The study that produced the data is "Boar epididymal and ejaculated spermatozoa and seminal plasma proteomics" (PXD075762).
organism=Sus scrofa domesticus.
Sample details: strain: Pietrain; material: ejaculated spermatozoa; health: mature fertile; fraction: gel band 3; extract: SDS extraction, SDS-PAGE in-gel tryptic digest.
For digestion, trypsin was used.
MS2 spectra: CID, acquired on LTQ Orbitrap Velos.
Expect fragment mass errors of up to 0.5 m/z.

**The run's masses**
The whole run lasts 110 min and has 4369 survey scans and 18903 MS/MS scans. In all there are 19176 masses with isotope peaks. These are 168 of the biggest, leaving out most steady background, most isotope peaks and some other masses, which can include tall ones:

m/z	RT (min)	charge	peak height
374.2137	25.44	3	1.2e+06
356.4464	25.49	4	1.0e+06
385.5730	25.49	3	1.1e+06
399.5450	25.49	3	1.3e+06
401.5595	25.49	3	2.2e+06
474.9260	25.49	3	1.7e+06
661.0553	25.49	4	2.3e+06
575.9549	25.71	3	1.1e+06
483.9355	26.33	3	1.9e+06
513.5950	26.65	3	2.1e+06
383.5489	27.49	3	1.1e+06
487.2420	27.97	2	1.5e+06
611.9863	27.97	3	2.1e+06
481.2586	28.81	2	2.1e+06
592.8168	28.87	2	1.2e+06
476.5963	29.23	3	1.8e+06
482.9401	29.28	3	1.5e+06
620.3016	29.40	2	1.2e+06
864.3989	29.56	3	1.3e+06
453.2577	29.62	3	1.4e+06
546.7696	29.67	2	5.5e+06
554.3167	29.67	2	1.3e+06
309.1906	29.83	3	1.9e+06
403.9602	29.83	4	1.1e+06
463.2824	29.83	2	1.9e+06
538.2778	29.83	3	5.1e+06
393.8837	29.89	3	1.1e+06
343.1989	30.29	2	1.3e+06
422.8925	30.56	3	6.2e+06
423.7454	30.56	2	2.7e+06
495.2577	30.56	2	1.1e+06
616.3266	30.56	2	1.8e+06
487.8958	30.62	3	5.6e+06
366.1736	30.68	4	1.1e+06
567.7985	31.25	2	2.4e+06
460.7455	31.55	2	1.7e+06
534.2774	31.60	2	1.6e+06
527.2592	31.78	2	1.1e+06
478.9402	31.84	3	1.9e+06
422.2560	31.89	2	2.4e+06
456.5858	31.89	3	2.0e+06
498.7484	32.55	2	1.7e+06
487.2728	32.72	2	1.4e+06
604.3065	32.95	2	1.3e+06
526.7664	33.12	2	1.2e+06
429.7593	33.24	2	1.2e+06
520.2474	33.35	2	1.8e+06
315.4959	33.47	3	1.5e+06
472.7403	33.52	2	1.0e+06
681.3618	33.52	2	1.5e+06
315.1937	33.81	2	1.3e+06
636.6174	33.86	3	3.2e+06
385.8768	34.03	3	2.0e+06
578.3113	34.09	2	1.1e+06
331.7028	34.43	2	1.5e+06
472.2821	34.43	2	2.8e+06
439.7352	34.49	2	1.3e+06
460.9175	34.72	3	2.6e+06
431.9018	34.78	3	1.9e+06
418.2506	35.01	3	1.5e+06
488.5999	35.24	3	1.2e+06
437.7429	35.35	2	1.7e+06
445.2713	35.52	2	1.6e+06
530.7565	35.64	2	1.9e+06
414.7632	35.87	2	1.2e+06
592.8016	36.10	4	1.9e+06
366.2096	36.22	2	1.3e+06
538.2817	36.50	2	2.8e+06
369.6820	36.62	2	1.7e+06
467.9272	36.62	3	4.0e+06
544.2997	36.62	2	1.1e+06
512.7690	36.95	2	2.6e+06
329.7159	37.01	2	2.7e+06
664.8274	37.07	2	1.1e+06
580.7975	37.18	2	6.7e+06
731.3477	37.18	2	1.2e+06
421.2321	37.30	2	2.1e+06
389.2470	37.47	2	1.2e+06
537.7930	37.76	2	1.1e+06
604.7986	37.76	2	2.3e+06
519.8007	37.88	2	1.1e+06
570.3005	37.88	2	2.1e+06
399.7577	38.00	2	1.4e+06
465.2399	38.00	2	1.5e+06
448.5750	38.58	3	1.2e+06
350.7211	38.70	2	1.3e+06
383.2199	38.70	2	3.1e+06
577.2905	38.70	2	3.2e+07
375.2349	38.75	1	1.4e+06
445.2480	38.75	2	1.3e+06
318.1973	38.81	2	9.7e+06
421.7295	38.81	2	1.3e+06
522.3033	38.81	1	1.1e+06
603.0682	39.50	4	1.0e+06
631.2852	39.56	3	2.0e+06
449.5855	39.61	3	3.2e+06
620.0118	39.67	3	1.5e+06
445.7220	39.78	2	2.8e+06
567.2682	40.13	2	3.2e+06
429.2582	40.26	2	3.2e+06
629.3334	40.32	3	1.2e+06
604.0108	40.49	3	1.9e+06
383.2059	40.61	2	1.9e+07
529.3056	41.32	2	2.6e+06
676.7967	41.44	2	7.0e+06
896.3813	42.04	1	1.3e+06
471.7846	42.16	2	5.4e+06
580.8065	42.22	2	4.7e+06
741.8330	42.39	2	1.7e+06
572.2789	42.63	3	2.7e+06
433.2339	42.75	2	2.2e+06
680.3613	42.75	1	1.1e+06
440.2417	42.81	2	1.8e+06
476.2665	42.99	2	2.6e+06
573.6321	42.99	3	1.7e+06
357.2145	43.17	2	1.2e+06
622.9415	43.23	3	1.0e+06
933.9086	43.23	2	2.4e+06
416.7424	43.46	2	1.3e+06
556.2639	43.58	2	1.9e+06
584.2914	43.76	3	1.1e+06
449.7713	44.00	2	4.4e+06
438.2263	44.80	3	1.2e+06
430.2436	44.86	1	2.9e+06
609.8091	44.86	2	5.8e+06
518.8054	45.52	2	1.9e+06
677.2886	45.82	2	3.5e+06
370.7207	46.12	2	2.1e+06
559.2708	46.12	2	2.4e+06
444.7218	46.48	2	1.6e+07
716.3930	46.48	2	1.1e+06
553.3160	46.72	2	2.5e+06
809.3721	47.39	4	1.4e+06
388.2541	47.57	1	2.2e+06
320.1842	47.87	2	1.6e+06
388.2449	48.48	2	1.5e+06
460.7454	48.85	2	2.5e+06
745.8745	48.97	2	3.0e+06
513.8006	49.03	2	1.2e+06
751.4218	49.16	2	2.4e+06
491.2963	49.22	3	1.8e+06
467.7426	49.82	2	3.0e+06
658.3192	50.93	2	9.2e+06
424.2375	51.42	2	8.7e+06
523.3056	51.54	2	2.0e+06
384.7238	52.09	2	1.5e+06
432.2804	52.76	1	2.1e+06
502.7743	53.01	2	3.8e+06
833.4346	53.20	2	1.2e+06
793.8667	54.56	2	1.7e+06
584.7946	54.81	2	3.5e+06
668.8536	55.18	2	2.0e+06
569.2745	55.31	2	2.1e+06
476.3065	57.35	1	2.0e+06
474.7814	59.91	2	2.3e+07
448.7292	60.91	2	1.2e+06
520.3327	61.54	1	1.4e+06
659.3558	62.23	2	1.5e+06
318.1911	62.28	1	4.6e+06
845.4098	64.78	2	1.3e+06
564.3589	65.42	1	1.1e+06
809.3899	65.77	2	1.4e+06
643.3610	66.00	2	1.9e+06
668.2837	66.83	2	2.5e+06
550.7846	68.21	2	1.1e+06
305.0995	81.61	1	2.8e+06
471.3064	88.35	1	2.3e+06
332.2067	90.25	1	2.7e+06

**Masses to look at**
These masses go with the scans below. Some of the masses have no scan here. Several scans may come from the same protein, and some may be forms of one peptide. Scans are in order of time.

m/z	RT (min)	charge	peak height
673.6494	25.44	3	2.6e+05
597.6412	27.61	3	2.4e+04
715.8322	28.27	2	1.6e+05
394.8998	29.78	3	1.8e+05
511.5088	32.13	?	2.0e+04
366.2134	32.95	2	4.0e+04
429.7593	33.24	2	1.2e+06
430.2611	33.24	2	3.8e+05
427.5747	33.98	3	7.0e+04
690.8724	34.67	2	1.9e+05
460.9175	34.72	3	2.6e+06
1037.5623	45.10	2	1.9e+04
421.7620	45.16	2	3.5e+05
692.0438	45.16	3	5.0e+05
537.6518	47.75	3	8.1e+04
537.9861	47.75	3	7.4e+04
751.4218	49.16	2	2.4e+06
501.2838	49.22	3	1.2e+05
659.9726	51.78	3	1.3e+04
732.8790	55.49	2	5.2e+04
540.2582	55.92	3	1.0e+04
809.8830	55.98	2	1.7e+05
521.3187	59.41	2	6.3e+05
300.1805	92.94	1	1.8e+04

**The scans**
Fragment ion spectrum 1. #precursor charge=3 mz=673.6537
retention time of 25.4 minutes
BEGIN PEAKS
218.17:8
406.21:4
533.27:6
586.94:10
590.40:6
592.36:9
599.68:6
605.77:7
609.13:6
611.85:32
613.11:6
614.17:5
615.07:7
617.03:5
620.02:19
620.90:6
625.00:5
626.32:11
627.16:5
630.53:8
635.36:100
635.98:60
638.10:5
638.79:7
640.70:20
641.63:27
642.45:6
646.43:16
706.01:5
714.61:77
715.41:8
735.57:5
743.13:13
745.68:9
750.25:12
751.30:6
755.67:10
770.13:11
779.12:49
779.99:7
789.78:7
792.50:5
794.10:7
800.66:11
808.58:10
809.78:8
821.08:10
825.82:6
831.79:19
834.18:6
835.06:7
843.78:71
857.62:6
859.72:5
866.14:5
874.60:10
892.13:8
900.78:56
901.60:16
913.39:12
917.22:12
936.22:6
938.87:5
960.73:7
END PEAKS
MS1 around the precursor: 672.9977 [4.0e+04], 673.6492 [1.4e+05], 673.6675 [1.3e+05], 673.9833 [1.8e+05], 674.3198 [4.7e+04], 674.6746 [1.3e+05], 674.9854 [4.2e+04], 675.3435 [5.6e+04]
Assigned peaks:
y11++: 586.94
y12++ +P: 635.36
y14++ +SA: 714.61
y15++ +E: 779.12
y16++ +E: 843.78
y17++ +M(+15.99): 917.22
y17+++: 611.85
y18++ +S: 960.73
y18+++: 640.70
b5+: 592.36
b7+ +SA: 750.25
y8-H2O+: 913.39
y12-H2O++: 626.32
b7+ isotope: 751.30
Hits:
1) VSM(+15.99)EESAPPSGSPRESVEK | 90%
Protein: Amine oxidase (A0A8D0VJG3)

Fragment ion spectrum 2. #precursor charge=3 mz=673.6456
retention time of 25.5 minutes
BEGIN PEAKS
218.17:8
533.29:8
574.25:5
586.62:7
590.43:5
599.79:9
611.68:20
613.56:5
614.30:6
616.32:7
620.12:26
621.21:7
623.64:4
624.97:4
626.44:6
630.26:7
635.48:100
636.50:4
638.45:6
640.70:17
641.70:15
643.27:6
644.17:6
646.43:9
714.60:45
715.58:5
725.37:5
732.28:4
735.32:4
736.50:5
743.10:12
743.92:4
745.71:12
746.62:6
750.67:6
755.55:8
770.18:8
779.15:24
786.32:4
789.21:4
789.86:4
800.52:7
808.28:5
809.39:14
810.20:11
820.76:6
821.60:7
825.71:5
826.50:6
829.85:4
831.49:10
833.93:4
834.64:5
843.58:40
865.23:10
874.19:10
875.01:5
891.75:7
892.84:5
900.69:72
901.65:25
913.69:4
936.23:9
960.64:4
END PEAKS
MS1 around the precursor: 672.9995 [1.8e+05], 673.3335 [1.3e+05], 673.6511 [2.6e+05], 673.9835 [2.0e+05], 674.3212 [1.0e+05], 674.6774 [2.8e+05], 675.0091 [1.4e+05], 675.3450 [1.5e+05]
The same precursor as scan 1 and at about the same time. Recurring here: that scan's y12++, y14++, y16++, y17+++, y18++ and y18+++.
Assigned peaks:
y12++: 635.48
y14++ +SA: 714.60
y16++ +EE: 843.58
y17+++ +M(+15.99): 611.68
y18++ +S: 960.64
y18+++: 640.70
y7-H2O+: 826.50
b7-H2O+: 732.28
y15++ or b15++: 779.15
Hits:
1) VSM(+15.99)EESAPPSGSPRESVEK | 80%
Protein: Amine oxidase (A0A8D0VJG3), if the peptide is right

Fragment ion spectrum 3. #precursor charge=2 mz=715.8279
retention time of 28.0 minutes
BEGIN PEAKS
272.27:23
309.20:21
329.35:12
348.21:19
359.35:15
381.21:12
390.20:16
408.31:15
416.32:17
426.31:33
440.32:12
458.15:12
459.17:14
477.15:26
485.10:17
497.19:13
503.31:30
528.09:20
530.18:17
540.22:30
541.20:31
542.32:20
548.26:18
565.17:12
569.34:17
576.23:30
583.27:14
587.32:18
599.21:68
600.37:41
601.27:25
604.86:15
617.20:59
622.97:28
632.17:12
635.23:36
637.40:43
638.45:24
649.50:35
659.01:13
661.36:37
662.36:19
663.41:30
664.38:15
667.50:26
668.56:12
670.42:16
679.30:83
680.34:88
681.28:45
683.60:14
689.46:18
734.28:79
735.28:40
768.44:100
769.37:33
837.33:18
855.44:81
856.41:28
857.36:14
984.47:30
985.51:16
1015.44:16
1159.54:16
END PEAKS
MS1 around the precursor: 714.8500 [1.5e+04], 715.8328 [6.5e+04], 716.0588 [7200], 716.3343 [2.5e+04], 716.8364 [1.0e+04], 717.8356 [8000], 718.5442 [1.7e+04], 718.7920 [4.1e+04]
Assigned peaks:
y2+ +PR: 272.27
y3+ +S: 359.35
y4+ +G: 416.32
y5+ +S: 503.31
y6+ +P: 600.37
y8+ +AP: 768.44
y9+ +S: 855.44
y10+ +E: 984.47
y12++ +ME: 622.97
b5+: 576.23
b6+ +S: 663.41
b7+ +A: 734.28
b10+ +PPS: 1015.44
b12+ +GS: 1159.54
y6-NH3+: 583.27
a5+: 548.26
b6+ isotope: 664.38
b7+ isotope: 735.28
y8+ isotope: 769.37
y9+ isotope: 856.41
y10+ isotope: 985.51
Hits:
1) VSMEESAPPSGSPR | 90%
Protein: Amine oxidase (A0A8D0VJG3)

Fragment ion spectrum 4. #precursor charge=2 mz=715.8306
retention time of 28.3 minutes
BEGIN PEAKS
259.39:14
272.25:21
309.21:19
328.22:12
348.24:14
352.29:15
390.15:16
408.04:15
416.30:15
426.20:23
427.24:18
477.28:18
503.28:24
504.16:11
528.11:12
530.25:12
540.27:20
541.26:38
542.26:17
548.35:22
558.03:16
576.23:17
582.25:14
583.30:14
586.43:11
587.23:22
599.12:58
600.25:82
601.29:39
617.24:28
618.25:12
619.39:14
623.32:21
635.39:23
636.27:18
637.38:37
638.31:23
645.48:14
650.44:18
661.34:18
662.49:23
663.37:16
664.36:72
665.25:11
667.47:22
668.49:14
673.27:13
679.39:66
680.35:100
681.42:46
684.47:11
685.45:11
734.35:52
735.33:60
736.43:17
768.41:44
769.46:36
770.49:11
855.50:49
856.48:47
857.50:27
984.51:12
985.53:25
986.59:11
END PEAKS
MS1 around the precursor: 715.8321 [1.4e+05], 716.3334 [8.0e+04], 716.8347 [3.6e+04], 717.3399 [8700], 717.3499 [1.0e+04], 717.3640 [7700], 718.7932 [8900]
Same precursor as scan 3 and at about the same time. Shared peaks include that scan's b7+, y2+, y4+, y5+, y6+, y8+, y9+ and y10+.
Assigned peaks:
y2+ +PR: 272.25
y4+ +GS: 416.30
y5+ +S: 503.28
y6+ +P: 600.25
y8+ +AP: 768.41
y9+ +S: 855.50
y10+ +E: 984.51
b5+: 576.23
b7+ +SA: 734.35
a5+ or y11-H2O++: 548.35
y6+ isotope: 601.29
Hits:
1) VSMEESAPPSGSPR | 99%
Protein: Amine oxidase (A0A8D0VJG3)

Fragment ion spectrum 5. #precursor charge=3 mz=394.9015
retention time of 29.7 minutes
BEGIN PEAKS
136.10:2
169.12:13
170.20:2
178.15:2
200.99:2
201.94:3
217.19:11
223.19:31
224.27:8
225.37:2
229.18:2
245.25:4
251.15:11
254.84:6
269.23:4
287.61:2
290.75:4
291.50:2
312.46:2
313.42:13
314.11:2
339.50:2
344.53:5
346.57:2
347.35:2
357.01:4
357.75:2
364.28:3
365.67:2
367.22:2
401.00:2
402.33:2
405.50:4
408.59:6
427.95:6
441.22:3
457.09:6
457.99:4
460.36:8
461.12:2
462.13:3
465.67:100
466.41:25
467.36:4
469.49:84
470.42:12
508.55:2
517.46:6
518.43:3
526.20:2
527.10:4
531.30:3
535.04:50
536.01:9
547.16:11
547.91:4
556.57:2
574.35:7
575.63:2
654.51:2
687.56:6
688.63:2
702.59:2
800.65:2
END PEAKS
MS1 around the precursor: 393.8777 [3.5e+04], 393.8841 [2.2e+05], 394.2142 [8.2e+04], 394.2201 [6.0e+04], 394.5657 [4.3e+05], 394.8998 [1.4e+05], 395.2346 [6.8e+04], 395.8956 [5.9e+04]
Assigned peaks:
y4+: 517.46
y5+ +G: 574.35
y6+ +L: 687.56
y6++: 344.53
y7+ +L: 800.65
y8++ +H: 469.49
y9++ +M: 535.04
b2+ +IM: 245.25
b3-H2O+: 364.28
a2+: 217.19
y6+ isotope: 688.63
Hits:
1) IMHLLGDRVK picked at isotope +1 | 99%
Protein: Amine oxidase (A0A8D0VJG3)

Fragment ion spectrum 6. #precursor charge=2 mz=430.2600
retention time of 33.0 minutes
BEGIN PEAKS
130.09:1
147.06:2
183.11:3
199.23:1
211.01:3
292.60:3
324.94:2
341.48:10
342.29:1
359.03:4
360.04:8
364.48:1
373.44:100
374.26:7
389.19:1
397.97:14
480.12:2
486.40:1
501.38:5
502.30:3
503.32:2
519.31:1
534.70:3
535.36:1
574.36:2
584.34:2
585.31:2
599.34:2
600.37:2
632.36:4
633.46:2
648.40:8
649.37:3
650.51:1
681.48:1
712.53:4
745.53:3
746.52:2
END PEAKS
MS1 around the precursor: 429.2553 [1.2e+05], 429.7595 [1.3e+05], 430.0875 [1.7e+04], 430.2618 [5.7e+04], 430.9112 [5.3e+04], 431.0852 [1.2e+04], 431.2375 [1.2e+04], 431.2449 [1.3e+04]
Assigned peaks:
y5+: 501.38
y6+ +M(+15.99): 648.40
y6++: 324.94
y7+ +P: 745.53
b2+ +LP: 211.01
b6+: 599.34
b7+ +I: 712.53
a2+: 183.11
y3+ or y7++: 373.44
y6+ isotope: 649.37
y7+ isotope: 746.52
Hits:
1) LPM(+15.99)GAIIK picked at isotope +1 | 98%
Protein: Amine oxidase (A0A8D0VJG3)

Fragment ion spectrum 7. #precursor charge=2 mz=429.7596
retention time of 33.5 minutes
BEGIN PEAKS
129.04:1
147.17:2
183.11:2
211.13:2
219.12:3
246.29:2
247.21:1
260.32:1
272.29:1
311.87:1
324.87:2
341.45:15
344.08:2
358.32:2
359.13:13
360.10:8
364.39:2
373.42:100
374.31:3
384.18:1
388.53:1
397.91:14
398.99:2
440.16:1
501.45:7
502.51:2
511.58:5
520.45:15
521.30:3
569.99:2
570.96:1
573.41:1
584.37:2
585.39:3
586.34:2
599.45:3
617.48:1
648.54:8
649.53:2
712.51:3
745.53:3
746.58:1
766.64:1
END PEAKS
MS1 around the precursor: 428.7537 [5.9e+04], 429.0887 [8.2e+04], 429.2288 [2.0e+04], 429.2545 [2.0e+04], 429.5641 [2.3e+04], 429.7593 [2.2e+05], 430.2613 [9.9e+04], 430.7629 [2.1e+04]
Assigned peaks:
y3+ +IIK: 373.42
y5+ +GA: 501.45
y6+ +M(+15.99): 648.54
y6++: 324.87
y7+ +P: 745.53
b3+ +LPM(+15.99): 358.32
b6+ +GAI: 599.45
b7+ +I: 712.51
y3+ isotope: 374.31
y5+ isotope: 502.51
y6+ isotope: 649.53
y7+ isotope: 746.58
Hits:
1) LPM(+15.99)GAIIK | 99%
Protein: Amine oxidase (A0A8D0VJG3)

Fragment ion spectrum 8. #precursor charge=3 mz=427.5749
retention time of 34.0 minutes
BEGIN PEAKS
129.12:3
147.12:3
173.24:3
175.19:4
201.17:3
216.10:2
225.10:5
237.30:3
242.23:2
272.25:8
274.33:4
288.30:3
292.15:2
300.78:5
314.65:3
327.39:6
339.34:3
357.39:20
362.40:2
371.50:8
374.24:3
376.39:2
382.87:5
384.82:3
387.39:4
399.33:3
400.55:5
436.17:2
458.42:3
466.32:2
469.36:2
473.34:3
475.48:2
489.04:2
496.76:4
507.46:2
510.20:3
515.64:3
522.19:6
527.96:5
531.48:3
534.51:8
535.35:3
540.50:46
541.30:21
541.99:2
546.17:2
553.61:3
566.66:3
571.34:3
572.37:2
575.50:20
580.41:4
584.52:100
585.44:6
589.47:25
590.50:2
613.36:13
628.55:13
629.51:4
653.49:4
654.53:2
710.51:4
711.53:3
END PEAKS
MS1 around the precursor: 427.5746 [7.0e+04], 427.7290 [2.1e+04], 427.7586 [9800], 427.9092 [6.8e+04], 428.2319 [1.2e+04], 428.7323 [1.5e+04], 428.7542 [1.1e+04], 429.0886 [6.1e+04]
Assigned peaks:
y4+: 540.50
y5+ +L: 653.49
y6+ +G: 710.51
y10++: 584.52
b2+ +LS: 201.17
b4+ +KE: 458.42
b6+ +LG: 628.55
b7++ +L: 371.50
y10-H2O++: 575.50
y4+ isotope: 541.30
b6+ isotope: 629.51
y5+ isotope: 654.53
Hits:
1) LSKELGLETYK | 99%
Protein: Amine oxidase (A0A8D0VJG3) (or a close relative)

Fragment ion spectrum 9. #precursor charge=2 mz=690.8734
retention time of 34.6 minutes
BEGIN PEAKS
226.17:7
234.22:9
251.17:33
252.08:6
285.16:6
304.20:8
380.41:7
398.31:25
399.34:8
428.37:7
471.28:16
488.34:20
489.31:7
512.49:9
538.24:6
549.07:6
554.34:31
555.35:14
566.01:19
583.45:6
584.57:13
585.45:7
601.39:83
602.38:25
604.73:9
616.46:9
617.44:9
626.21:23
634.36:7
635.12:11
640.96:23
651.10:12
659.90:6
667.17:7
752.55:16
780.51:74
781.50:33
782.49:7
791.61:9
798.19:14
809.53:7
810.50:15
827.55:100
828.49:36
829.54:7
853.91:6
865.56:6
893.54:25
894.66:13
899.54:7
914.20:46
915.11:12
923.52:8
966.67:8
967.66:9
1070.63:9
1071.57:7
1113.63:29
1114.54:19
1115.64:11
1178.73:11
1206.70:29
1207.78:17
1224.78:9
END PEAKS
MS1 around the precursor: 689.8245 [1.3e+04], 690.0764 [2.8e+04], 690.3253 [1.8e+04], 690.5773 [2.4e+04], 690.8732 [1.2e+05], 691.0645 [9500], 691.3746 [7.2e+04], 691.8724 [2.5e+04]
Assigned peaks:
y2+ +ER: 304.20
y4+ +PS: 488.34
y5+ +L: 601.39
y7+ +PE: 827.55
y9++ +FR: 566.01
b2+ +IH: 251.17
b3+ +F: 398.31
b4+ +R: 554.34
b6+ +PE: 780.51
b7+ +L: 893.54
b10+ +PSE: 1206.70
y4-NH3+: 471.28
y5-H2O+: 583.45
y7-H2O+: 809.53
y7-NH3+: 810.50
y9-NH3+: 1113.63
b2-NH3+: 234.22
b3-H2O+: 380.41
a7+: 865.56
a10+: 1178.73
b3+ isotope: 399.34
y4+ isotope: 489.31
b4+ isotope: 555.35
y5+ isotope: 602.38
b6+ isotope: 781.50
y7+ isotope: 828.49
b7+ isotope: 894.66
y9-NH3+ isotope: 1114.54
b10+ isotope: 1207.78
Hits:
1) IHFRPELPSER | 99%
Protein: Amine oxidase (A0A8D0VJG3)

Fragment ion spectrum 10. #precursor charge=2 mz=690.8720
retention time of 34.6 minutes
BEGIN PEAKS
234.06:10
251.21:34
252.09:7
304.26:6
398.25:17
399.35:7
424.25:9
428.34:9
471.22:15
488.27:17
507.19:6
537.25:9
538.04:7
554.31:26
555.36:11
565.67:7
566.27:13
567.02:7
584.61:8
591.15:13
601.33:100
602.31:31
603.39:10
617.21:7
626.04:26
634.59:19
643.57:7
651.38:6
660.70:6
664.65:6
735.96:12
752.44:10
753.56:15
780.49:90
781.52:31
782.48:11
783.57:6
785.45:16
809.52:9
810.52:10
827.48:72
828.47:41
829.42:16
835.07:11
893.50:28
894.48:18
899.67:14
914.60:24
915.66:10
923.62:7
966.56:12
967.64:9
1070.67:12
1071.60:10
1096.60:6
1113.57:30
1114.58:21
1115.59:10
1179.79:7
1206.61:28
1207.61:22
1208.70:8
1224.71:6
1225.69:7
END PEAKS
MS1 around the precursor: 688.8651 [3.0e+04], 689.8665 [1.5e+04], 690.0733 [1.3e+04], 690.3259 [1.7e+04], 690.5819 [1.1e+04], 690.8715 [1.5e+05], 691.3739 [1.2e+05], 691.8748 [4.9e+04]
The same precursor as scan 9 and at about the same time. Recurring here: that scan's b4+, b6+, b7+, b10+, y2+, y4+, y5+ and y7+.
Assigned peaks:
y2+ +ER: 304.26
y4+ +PS: 488.27
y5+ +L: 601.33
y7+ +PE: 827.48
y10++ +HFR: 634.59
b2+ +IH: 251.21
b3+ +F: 398.25
b4+ +R: 554.31
b5+ +P: 651.38
b6+ +E: 780.49
b7+ +L: 893.50
b10+ +PSE: 1206.61
y4-NH3+: 471.22
y8-NH3+: 966.56
y9-NH3+: 1113.57
b4-NH3+: 537.25
a6+: 752.44
b3+ isotope: 399.35
b4+ isotope: 555.36
y5+ isotope: 602.31
b6+ isotope: 781.52
y7+ isotope: 828.47
b7+ isotope: 894.48
y8-NH3+ isotope: 967.64
y9-NH3+ isotope: 1114.58
b10+ isotope: 1207.61
Hits:
1) IHFRPELPSER | 99%
Protein: Amine oxidase (A0A8D0VJG3)

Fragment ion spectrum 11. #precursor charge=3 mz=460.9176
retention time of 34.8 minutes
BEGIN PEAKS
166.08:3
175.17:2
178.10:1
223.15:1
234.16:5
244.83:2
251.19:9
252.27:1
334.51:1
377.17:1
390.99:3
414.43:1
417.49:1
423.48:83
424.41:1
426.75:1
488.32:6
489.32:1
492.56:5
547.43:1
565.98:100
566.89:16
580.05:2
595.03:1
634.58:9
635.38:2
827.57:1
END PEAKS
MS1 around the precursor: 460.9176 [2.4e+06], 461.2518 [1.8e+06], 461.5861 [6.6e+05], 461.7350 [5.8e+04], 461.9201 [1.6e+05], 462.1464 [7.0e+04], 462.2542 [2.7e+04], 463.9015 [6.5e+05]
Same neutral mass as scan 9, at another charge and at about the same time. Shared peaks include that scan's b2+, y4+ and y9++.
Assigned peaks:
y4+: 488.32
y8++: 492.56
y9++ +F: 565.98
y10++ +H: 634.58
y10+++: 423.48
b2+ +IH: 251.19
b6++: 390.99
b2-NH3+: 234.16
y4+ isotope: 489.32
Hits:
1) IHFRPELPSER | 99%
Protein: Amine oxidase (A0A8D0VJG3)

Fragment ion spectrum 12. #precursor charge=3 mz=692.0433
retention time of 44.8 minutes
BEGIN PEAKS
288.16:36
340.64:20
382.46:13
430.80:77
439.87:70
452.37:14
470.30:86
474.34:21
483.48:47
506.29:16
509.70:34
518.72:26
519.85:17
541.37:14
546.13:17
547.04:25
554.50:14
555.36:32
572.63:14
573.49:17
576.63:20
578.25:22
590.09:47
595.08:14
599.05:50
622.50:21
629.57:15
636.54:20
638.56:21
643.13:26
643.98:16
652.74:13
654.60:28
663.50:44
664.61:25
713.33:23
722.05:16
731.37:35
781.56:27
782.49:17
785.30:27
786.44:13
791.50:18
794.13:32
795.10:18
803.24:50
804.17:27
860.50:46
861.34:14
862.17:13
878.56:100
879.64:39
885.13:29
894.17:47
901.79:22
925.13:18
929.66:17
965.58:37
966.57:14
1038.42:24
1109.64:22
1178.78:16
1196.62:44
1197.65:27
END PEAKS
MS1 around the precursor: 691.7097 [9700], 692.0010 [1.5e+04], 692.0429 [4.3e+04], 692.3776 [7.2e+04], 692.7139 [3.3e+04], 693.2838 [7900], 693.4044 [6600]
Assigned peaks:
y4+: 470.30
y7+ +TPI: 781.56
y8+ +P: 878.56
y8++: 439.87
y9+ +S: 965.58
y9++: 483.48
y10++ +A: 518.72
y18++: 929.66
b7+: 731.37
b11+: 1109.64
b11++: 555.36
b12+ +S: 1196.62
b12++: 599.05
b16++: 803.24
b7-H2O+: 713.33
b13-H2O++: 638.56
b16-H2O++: 794.13
a3+: 288.16
y7+ isotope: 782.49
y8+ isotope: 879.64
y9+ isotope: 966.57
b12+ isotope: 1197.65
Hits:
1) ESVEKSAPPLASPTPIPTPR | 99%
Protein: Amine oxidase (A0A8D0VJG3)

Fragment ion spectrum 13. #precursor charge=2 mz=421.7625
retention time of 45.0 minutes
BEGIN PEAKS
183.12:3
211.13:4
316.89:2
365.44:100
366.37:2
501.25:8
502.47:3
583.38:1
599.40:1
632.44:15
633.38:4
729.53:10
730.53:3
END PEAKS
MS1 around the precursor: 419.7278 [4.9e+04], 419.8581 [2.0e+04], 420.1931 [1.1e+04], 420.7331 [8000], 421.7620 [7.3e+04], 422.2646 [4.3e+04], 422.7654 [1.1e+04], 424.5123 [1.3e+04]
Relative to scan 7, this peptide measures about 15.99 Da lighter. The peaks in common include scan 7's y5+. Moved by the same mass, divided by the ion's charge: that scan's b6+ to 583.38, y6+ to 632.44, y6++ to 316.89, y7+ to 729.53.
Assigned peaks:
y5+: 501.25
y6+ +M: 632.44
y6++: 316.89
y7+ +P: 729.53
y7++: 365.44
b2+ +LP: 211.13
b6+: 583.38
a2+: 183.12
y6+ isotope: 633.38
y7+ isotope: 730.53
Hits:
1) LPMGAIIK | 99%
Protein: Amine oxidase (A0A8D0VJG3)

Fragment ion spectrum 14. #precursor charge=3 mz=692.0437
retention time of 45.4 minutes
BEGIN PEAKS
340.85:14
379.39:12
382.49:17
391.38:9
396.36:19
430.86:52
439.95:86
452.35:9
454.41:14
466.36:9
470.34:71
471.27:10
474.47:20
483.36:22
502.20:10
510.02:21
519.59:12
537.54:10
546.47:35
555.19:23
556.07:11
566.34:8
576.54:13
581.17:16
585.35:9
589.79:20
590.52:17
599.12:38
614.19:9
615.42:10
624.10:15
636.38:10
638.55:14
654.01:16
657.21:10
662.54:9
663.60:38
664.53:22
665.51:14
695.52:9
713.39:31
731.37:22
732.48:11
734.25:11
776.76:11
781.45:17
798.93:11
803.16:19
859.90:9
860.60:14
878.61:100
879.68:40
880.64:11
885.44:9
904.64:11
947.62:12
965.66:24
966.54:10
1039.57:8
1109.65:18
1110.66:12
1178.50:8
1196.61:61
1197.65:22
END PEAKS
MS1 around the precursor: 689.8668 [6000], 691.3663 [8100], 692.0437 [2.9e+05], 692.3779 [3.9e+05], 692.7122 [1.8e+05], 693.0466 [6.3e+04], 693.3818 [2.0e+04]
The same precursor as scan 12. The peaks in common include that scan's b12+, b12++, b16++, y4+, y7+, y8+, y8++ and y9+.
Assigned peaks:
y4+: 470.34
y7+ +TPI: 781.45
y8+ +P: 878.61
y8++: 439.95
y9+ +S: 965.66
y12++ +PLA: 624.10
b7+: 731.37
b11+: 1109.65
b12+ +S: 1196.61
b12++: 599.12
b16++: 803.16
y4-H2O+: 452.35
y8-H2O+: 860.60
y9-H2O+: 947.62
b7-H2O+: 713.39
b11-H2O++: 546.47
b13-H2O++: 638.55
y4+ isotope: 471.27
b7+ isotope: 732.48
y8+ isotope: 879.68
y9+ isotope: 966.54
b11+ isotope: 1110.66
b12+ isotope: 1197.65
Hits:
1) ESVEKSAPPLASPTPIPTPR | 90%
Protein: Amine oxidase (A0A8D0VJG3)

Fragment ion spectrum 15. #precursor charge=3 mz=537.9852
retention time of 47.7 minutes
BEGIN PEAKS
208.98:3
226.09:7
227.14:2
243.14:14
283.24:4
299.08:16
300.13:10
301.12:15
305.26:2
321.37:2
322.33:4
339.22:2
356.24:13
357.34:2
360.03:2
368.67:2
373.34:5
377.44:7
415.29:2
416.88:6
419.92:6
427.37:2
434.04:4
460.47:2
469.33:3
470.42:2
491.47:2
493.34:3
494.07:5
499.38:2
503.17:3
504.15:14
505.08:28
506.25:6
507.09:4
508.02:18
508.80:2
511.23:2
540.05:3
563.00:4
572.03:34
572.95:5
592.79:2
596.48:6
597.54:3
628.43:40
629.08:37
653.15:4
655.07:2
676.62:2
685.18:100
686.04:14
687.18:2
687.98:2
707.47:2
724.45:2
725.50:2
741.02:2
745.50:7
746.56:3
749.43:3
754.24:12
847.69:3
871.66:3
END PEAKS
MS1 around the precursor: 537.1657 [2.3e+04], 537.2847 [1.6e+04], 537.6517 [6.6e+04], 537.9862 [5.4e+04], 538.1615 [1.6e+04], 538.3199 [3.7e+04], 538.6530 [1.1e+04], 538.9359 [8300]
Assigned peaks:
y7+: 745.50
y9++ +RL: 508.02
y10++ +Q: 572.03
y11++ +I: 628.43
y12++ +L: 685.18
b2+ +NQ: 243.14
b3+ +L: 356.24
b4+ +I: 469.33
b3+ isotope: 357.34
y7+ isotope: 746.56
Hits:
1) NQLIQRLPM(+15.99)GAIIK picked at isotope +1 | 95%
Protein: Amine oxidase (A0A8D0VJG3)

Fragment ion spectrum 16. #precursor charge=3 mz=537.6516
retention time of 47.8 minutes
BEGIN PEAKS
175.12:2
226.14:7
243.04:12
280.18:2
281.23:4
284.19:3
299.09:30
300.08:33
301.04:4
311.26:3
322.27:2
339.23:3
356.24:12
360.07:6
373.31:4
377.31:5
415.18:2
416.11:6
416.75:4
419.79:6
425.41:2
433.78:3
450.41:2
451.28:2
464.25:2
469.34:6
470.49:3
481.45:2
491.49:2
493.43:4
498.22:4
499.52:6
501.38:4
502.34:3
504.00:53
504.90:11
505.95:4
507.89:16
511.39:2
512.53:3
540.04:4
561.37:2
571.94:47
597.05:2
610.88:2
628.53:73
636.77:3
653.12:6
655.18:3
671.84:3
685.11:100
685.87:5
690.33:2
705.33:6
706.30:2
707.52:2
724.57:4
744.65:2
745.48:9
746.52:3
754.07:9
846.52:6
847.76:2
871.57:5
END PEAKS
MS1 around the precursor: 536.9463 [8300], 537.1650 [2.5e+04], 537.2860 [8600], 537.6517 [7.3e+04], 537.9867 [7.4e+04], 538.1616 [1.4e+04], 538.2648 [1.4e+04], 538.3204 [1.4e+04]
Assigned peaks:
y5+: 501.38
y7+ +PM(+15.99): 745.48
y9++ +RL: 507.89
y10++ +Q: 571.94
y11++ +I: 628.53
y12++ +L: 685.11
b2+ +NQ: 243.04
b3+ +L: 356.24
b4+ +I: 469.34
b5++ +Q: 299.09
y7+ isotope: 746.52
Hits:
1) NQLIQRLPM(+15.99)GAIIK | 99%
Protein: Amine oxidase (A0A8D0VJG3)

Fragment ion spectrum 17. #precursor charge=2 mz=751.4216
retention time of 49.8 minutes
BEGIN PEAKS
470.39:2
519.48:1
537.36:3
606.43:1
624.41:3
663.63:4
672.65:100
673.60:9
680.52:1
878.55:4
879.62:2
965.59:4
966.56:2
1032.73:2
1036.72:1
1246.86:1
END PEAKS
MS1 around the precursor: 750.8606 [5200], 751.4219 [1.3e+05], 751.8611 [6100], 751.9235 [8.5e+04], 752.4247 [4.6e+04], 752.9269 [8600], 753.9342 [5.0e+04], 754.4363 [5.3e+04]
Against scan 12, this peptide measures about 572.28 Da lighter. Shared peaks include that scan's y4+, y8+ and y9+. Shifted by that mass: scan 12's b11+ to 537.36 (b6+ here), b12+ to 624.41 (b7+ here).
Assigned peaks:
y4+: 470.39
y6+ +PI: 680.52
y8+ +PT: 878.55
y9+ +S: 965.59
y10+ +A: 1036.72
y12+ +PL: 1246.86
y13++ +P: 672.65
b6+: 537.36
b7+ +S: 624.41
b11+: 1032.73
b6-H2O+: 519.48
b7-H2O+: 606.43
y8+ isotope: 879.62
y9+ isotope: 966.56
Hits:
1) SAPPLASPTPIPTPR | 99%
Protein: Amine oxidase (A0A8D0VJG3)

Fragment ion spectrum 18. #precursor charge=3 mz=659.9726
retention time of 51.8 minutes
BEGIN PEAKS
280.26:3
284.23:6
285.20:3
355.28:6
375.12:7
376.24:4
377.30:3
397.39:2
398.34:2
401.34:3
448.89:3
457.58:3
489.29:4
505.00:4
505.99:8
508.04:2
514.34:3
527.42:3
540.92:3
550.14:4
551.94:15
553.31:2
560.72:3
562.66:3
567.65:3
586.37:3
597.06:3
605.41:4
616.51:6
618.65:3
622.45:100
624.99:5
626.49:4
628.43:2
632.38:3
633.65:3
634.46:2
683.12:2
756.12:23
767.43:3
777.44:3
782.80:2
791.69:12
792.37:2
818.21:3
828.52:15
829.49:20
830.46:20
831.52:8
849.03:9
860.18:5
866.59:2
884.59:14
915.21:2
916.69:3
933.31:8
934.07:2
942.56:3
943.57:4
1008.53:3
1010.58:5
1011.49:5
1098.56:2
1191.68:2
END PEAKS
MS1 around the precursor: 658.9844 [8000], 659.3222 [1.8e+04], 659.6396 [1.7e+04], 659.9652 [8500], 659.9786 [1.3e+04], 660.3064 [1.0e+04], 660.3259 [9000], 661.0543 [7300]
Assigned peaks:
y6+: 777.44
y8++ +PH: 505.99
y9+ +S: 1098.56
y12++ +PWE: 756.12
y13++ +A: 791.69
y14++ +D: 849.03
y15++ +A: 884.59
y16++ +P: 933.31
y16+++: 622.45
Hits:
1) IPADAPWESPHAEEWDK | 99%
Protein: Amine oxidase (A0A8D0VJG3)

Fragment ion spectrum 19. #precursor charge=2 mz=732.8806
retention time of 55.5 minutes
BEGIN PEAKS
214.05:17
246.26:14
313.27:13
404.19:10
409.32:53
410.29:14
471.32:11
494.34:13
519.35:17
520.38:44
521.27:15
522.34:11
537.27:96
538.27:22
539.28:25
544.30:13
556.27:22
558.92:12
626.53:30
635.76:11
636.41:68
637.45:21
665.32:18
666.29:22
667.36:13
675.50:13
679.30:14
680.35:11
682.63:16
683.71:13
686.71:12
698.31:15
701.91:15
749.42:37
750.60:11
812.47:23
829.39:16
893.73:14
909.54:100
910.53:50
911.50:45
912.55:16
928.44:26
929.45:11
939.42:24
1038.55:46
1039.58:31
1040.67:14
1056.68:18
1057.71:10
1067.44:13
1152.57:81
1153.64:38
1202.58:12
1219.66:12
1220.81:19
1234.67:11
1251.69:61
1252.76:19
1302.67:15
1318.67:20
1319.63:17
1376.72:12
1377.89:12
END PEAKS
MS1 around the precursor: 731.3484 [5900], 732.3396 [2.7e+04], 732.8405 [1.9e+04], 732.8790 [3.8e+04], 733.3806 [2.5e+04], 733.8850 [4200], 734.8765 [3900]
Assigned peaks:
y2+ +VK: 246.26
y3+ +Y: 409.32
y4+ +Q: 537.27
y5+ +V: 636.41
y6+ +L: 749.42
y7+ +C(+57.02): 909.54
y8+ +E: 1038.55
y9+ +N: 1152.57
y10+ +V: 1251.69
y10++: 626.53
b2+ +VN: 214.05
b3+ +V: 313.27
b5+ +NE: 556.27
b7+ +C(+57.02)L: 829.39
b8+ +V: 928.44
b9+ +Q: 1056.68
b10+ +Y: 1219.66
b11+ +V: 1318.67
y4-H2O+: 519.35
y10-NH3+: 1234.67
b5-NH3+: 539.28
b6-H2O+: 698.31
b7-NH3+: 812.47
b10-NH3+: 1202.58
y5+ isotope: 637.45
y6+ isotope: 750.60
y7+ isotope: 910.53
b8+ isotope: 929.45
y8+ isotope: 1039.58
b9+ isotope: 1057.71
y9+ isotope: 1153.64
y10+ isotope: 1252.76
b11+ isotope: 1319.63
Hits:
1) VNVNEC(+57.02)LVQYVK | 99%
Protein: Amine oxidase (A0A8D0VJG3)

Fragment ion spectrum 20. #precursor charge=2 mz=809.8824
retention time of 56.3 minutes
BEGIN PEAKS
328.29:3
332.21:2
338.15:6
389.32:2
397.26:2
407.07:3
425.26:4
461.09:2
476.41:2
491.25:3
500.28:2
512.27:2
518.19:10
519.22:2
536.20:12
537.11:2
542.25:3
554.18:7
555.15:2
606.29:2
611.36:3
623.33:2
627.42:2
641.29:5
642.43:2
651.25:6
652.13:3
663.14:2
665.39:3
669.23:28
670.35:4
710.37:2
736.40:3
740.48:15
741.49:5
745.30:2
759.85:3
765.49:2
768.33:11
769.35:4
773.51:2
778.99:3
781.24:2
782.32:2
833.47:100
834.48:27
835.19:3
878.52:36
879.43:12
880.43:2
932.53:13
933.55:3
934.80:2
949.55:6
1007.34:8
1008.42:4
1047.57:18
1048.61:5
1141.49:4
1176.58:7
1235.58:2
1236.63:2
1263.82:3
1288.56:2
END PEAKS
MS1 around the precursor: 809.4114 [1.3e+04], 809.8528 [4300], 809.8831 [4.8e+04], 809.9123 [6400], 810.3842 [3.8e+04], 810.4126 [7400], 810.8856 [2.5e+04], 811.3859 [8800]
Assigned peaks:
y3+ +ITR: 389.32
y4+ +E: 518.19
y5+ +F: 665.39
y6+ +A: 736.40
y7+ +P: 833.47
y8+ +V: 932.53
y9+ +D: 1047.57
y10+ +E: 1176.58
y4-H2O+: 500.28
b3-H2O+: 338.15
b4-H2O+: 425.26
b5-H2O+: 554.18
b6-H2O+: 669.23
b7-H2O+: 768.33
a3+: 328.29
y4+ isotope: 519.22
b5-H2O+ isotope: 555.15
b6-H2O+ isotope: 670.35
b7-H2O+ isotope: 769.35
y7+ isotope: 834.48
y8+ isotope: 933.55
y9+ isotope: 1048.61
Hits:
1) EPESEDVPAFEITR | 99%
Protein: Amine oxidase (A0A8D0VJG3)

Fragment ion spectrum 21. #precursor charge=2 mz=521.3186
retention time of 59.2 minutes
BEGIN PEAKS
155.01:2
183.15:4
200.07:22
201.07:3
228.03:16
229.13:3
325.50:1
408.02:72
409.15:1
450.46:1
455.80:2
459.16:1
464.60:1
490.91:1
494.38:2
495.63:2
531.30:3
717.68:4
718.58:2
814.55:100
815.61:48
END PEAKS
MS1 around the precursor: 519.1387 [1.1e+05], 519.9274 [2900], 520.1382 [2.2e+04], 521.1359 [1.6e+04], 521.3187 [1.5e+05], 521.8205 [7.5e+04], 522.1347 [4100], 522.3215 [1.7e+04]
Assigned peaks:
y5+: 531.30
y7+ +SV: 717.68
y8+ +P: 814.55
y8++: 408.02
b2+ +NL: 228.03
a2+: 200.07
y7+ isotope: 718.58
y8+ isotope: 815.61
Hits:
1) NLPSVTGLLK | 90%
Protein: Amine oxidase (A0A8D0VJG3)

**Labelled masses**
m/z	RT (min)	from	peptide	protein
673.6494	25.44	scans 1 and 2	VSM(+15.99)EESAPPSGSPRESVEK	Amine oxidase (A0A8D0VJG3)
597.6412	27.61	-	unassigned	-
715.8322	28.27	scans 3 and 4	VSMEESAPPSGSPR	Amine oxidase (A0A8D0VJG3)
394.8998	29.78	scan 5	IMHLLGDRVK picked at isotope +1	Amine oxidase (A0A8D0VJG3)
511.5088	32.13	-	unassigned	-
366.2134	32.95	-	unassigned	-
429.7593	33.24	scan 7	LPM(+15.99)GAIIK	Amine oxidase (A0A8D0VJG3)
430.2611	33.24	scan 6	LPM(+15.99)GAIIK picked at isotope +1	Amine oxidase (A0A8D0VJG3)
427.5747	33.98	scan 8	LSKELGLETYK	Amine oxidase (A0A8D0VJG3) (or a close relative)
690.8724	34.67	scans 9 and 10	IHFRPELPSER	Amine oxidase (A0A8D0VJG3)
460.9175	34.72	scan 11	IHFRPELPSER	Amine oxidase (A0A8D0VJG3)
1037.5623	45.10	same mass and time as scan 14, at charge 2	ESVEKSAPPLASPTPIPTPR	Amine oxidase (A0A8D0VJG3)
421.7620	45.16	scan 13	LPMGAIIK	Amine oxidase (A0A8D0VJG3)
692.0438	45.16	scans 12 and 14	ESVEKSAPPLASPTPIPTPR	Amine oxidase (A0A8D0VJG3)
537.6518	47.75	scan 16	NQLIQRLPM(+15.99)GAIIK	Amine oxidase (A0A8D0VJG3)
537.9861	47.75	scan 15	NQLIQRLPM(+15.99)GAIIK picked at isotope +1	Amine oxidase (A0A8D0VJG3)
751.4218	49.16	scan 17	SAPPLASPTPIPTPR	Amine oxidase (A0A8D0VJG3)
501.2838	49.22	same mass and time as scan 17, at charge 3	SAPPLASPTPIPTPR	Amine oxidase (A0A8D0VJG3)
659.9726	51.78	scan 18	IPADAPWESPHAEEWDK	Amine oxidase (A0A8D0VJG3)
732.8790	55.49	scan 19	VNVNEC(+57.02)LVQYVK	Amine oxidase (A0A8D0VJG3)
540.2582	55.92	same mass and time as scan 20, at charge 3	EPESEDVPAFEITR	Amine oxidase (A0A8D0VJG3)
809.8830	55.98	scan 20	EPESEDVPAFEITR	Amine oxidase (A0A8D0VJG3)
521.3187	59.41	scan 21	NLPSVTGLLK	Amine oxidase (A0A8D0VJG3)
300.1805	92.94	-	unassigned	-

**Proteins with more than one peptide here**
- Scans 1, 3, 4, 5, 6, 7, 8, 9, 10, 11, 12, 13, 14, 15, 16, 17, 18, 19, 20 and 21: 13 peptides of Amine oxidase (A0A8D0VJG3). These scans cover residues 380-413, 499-521, 557-573, 649-658, 700-724, 894-907 and 913-922 of its 946 residues. 1 of the peptides could also come from a close relative. Scan 2 may belong here too.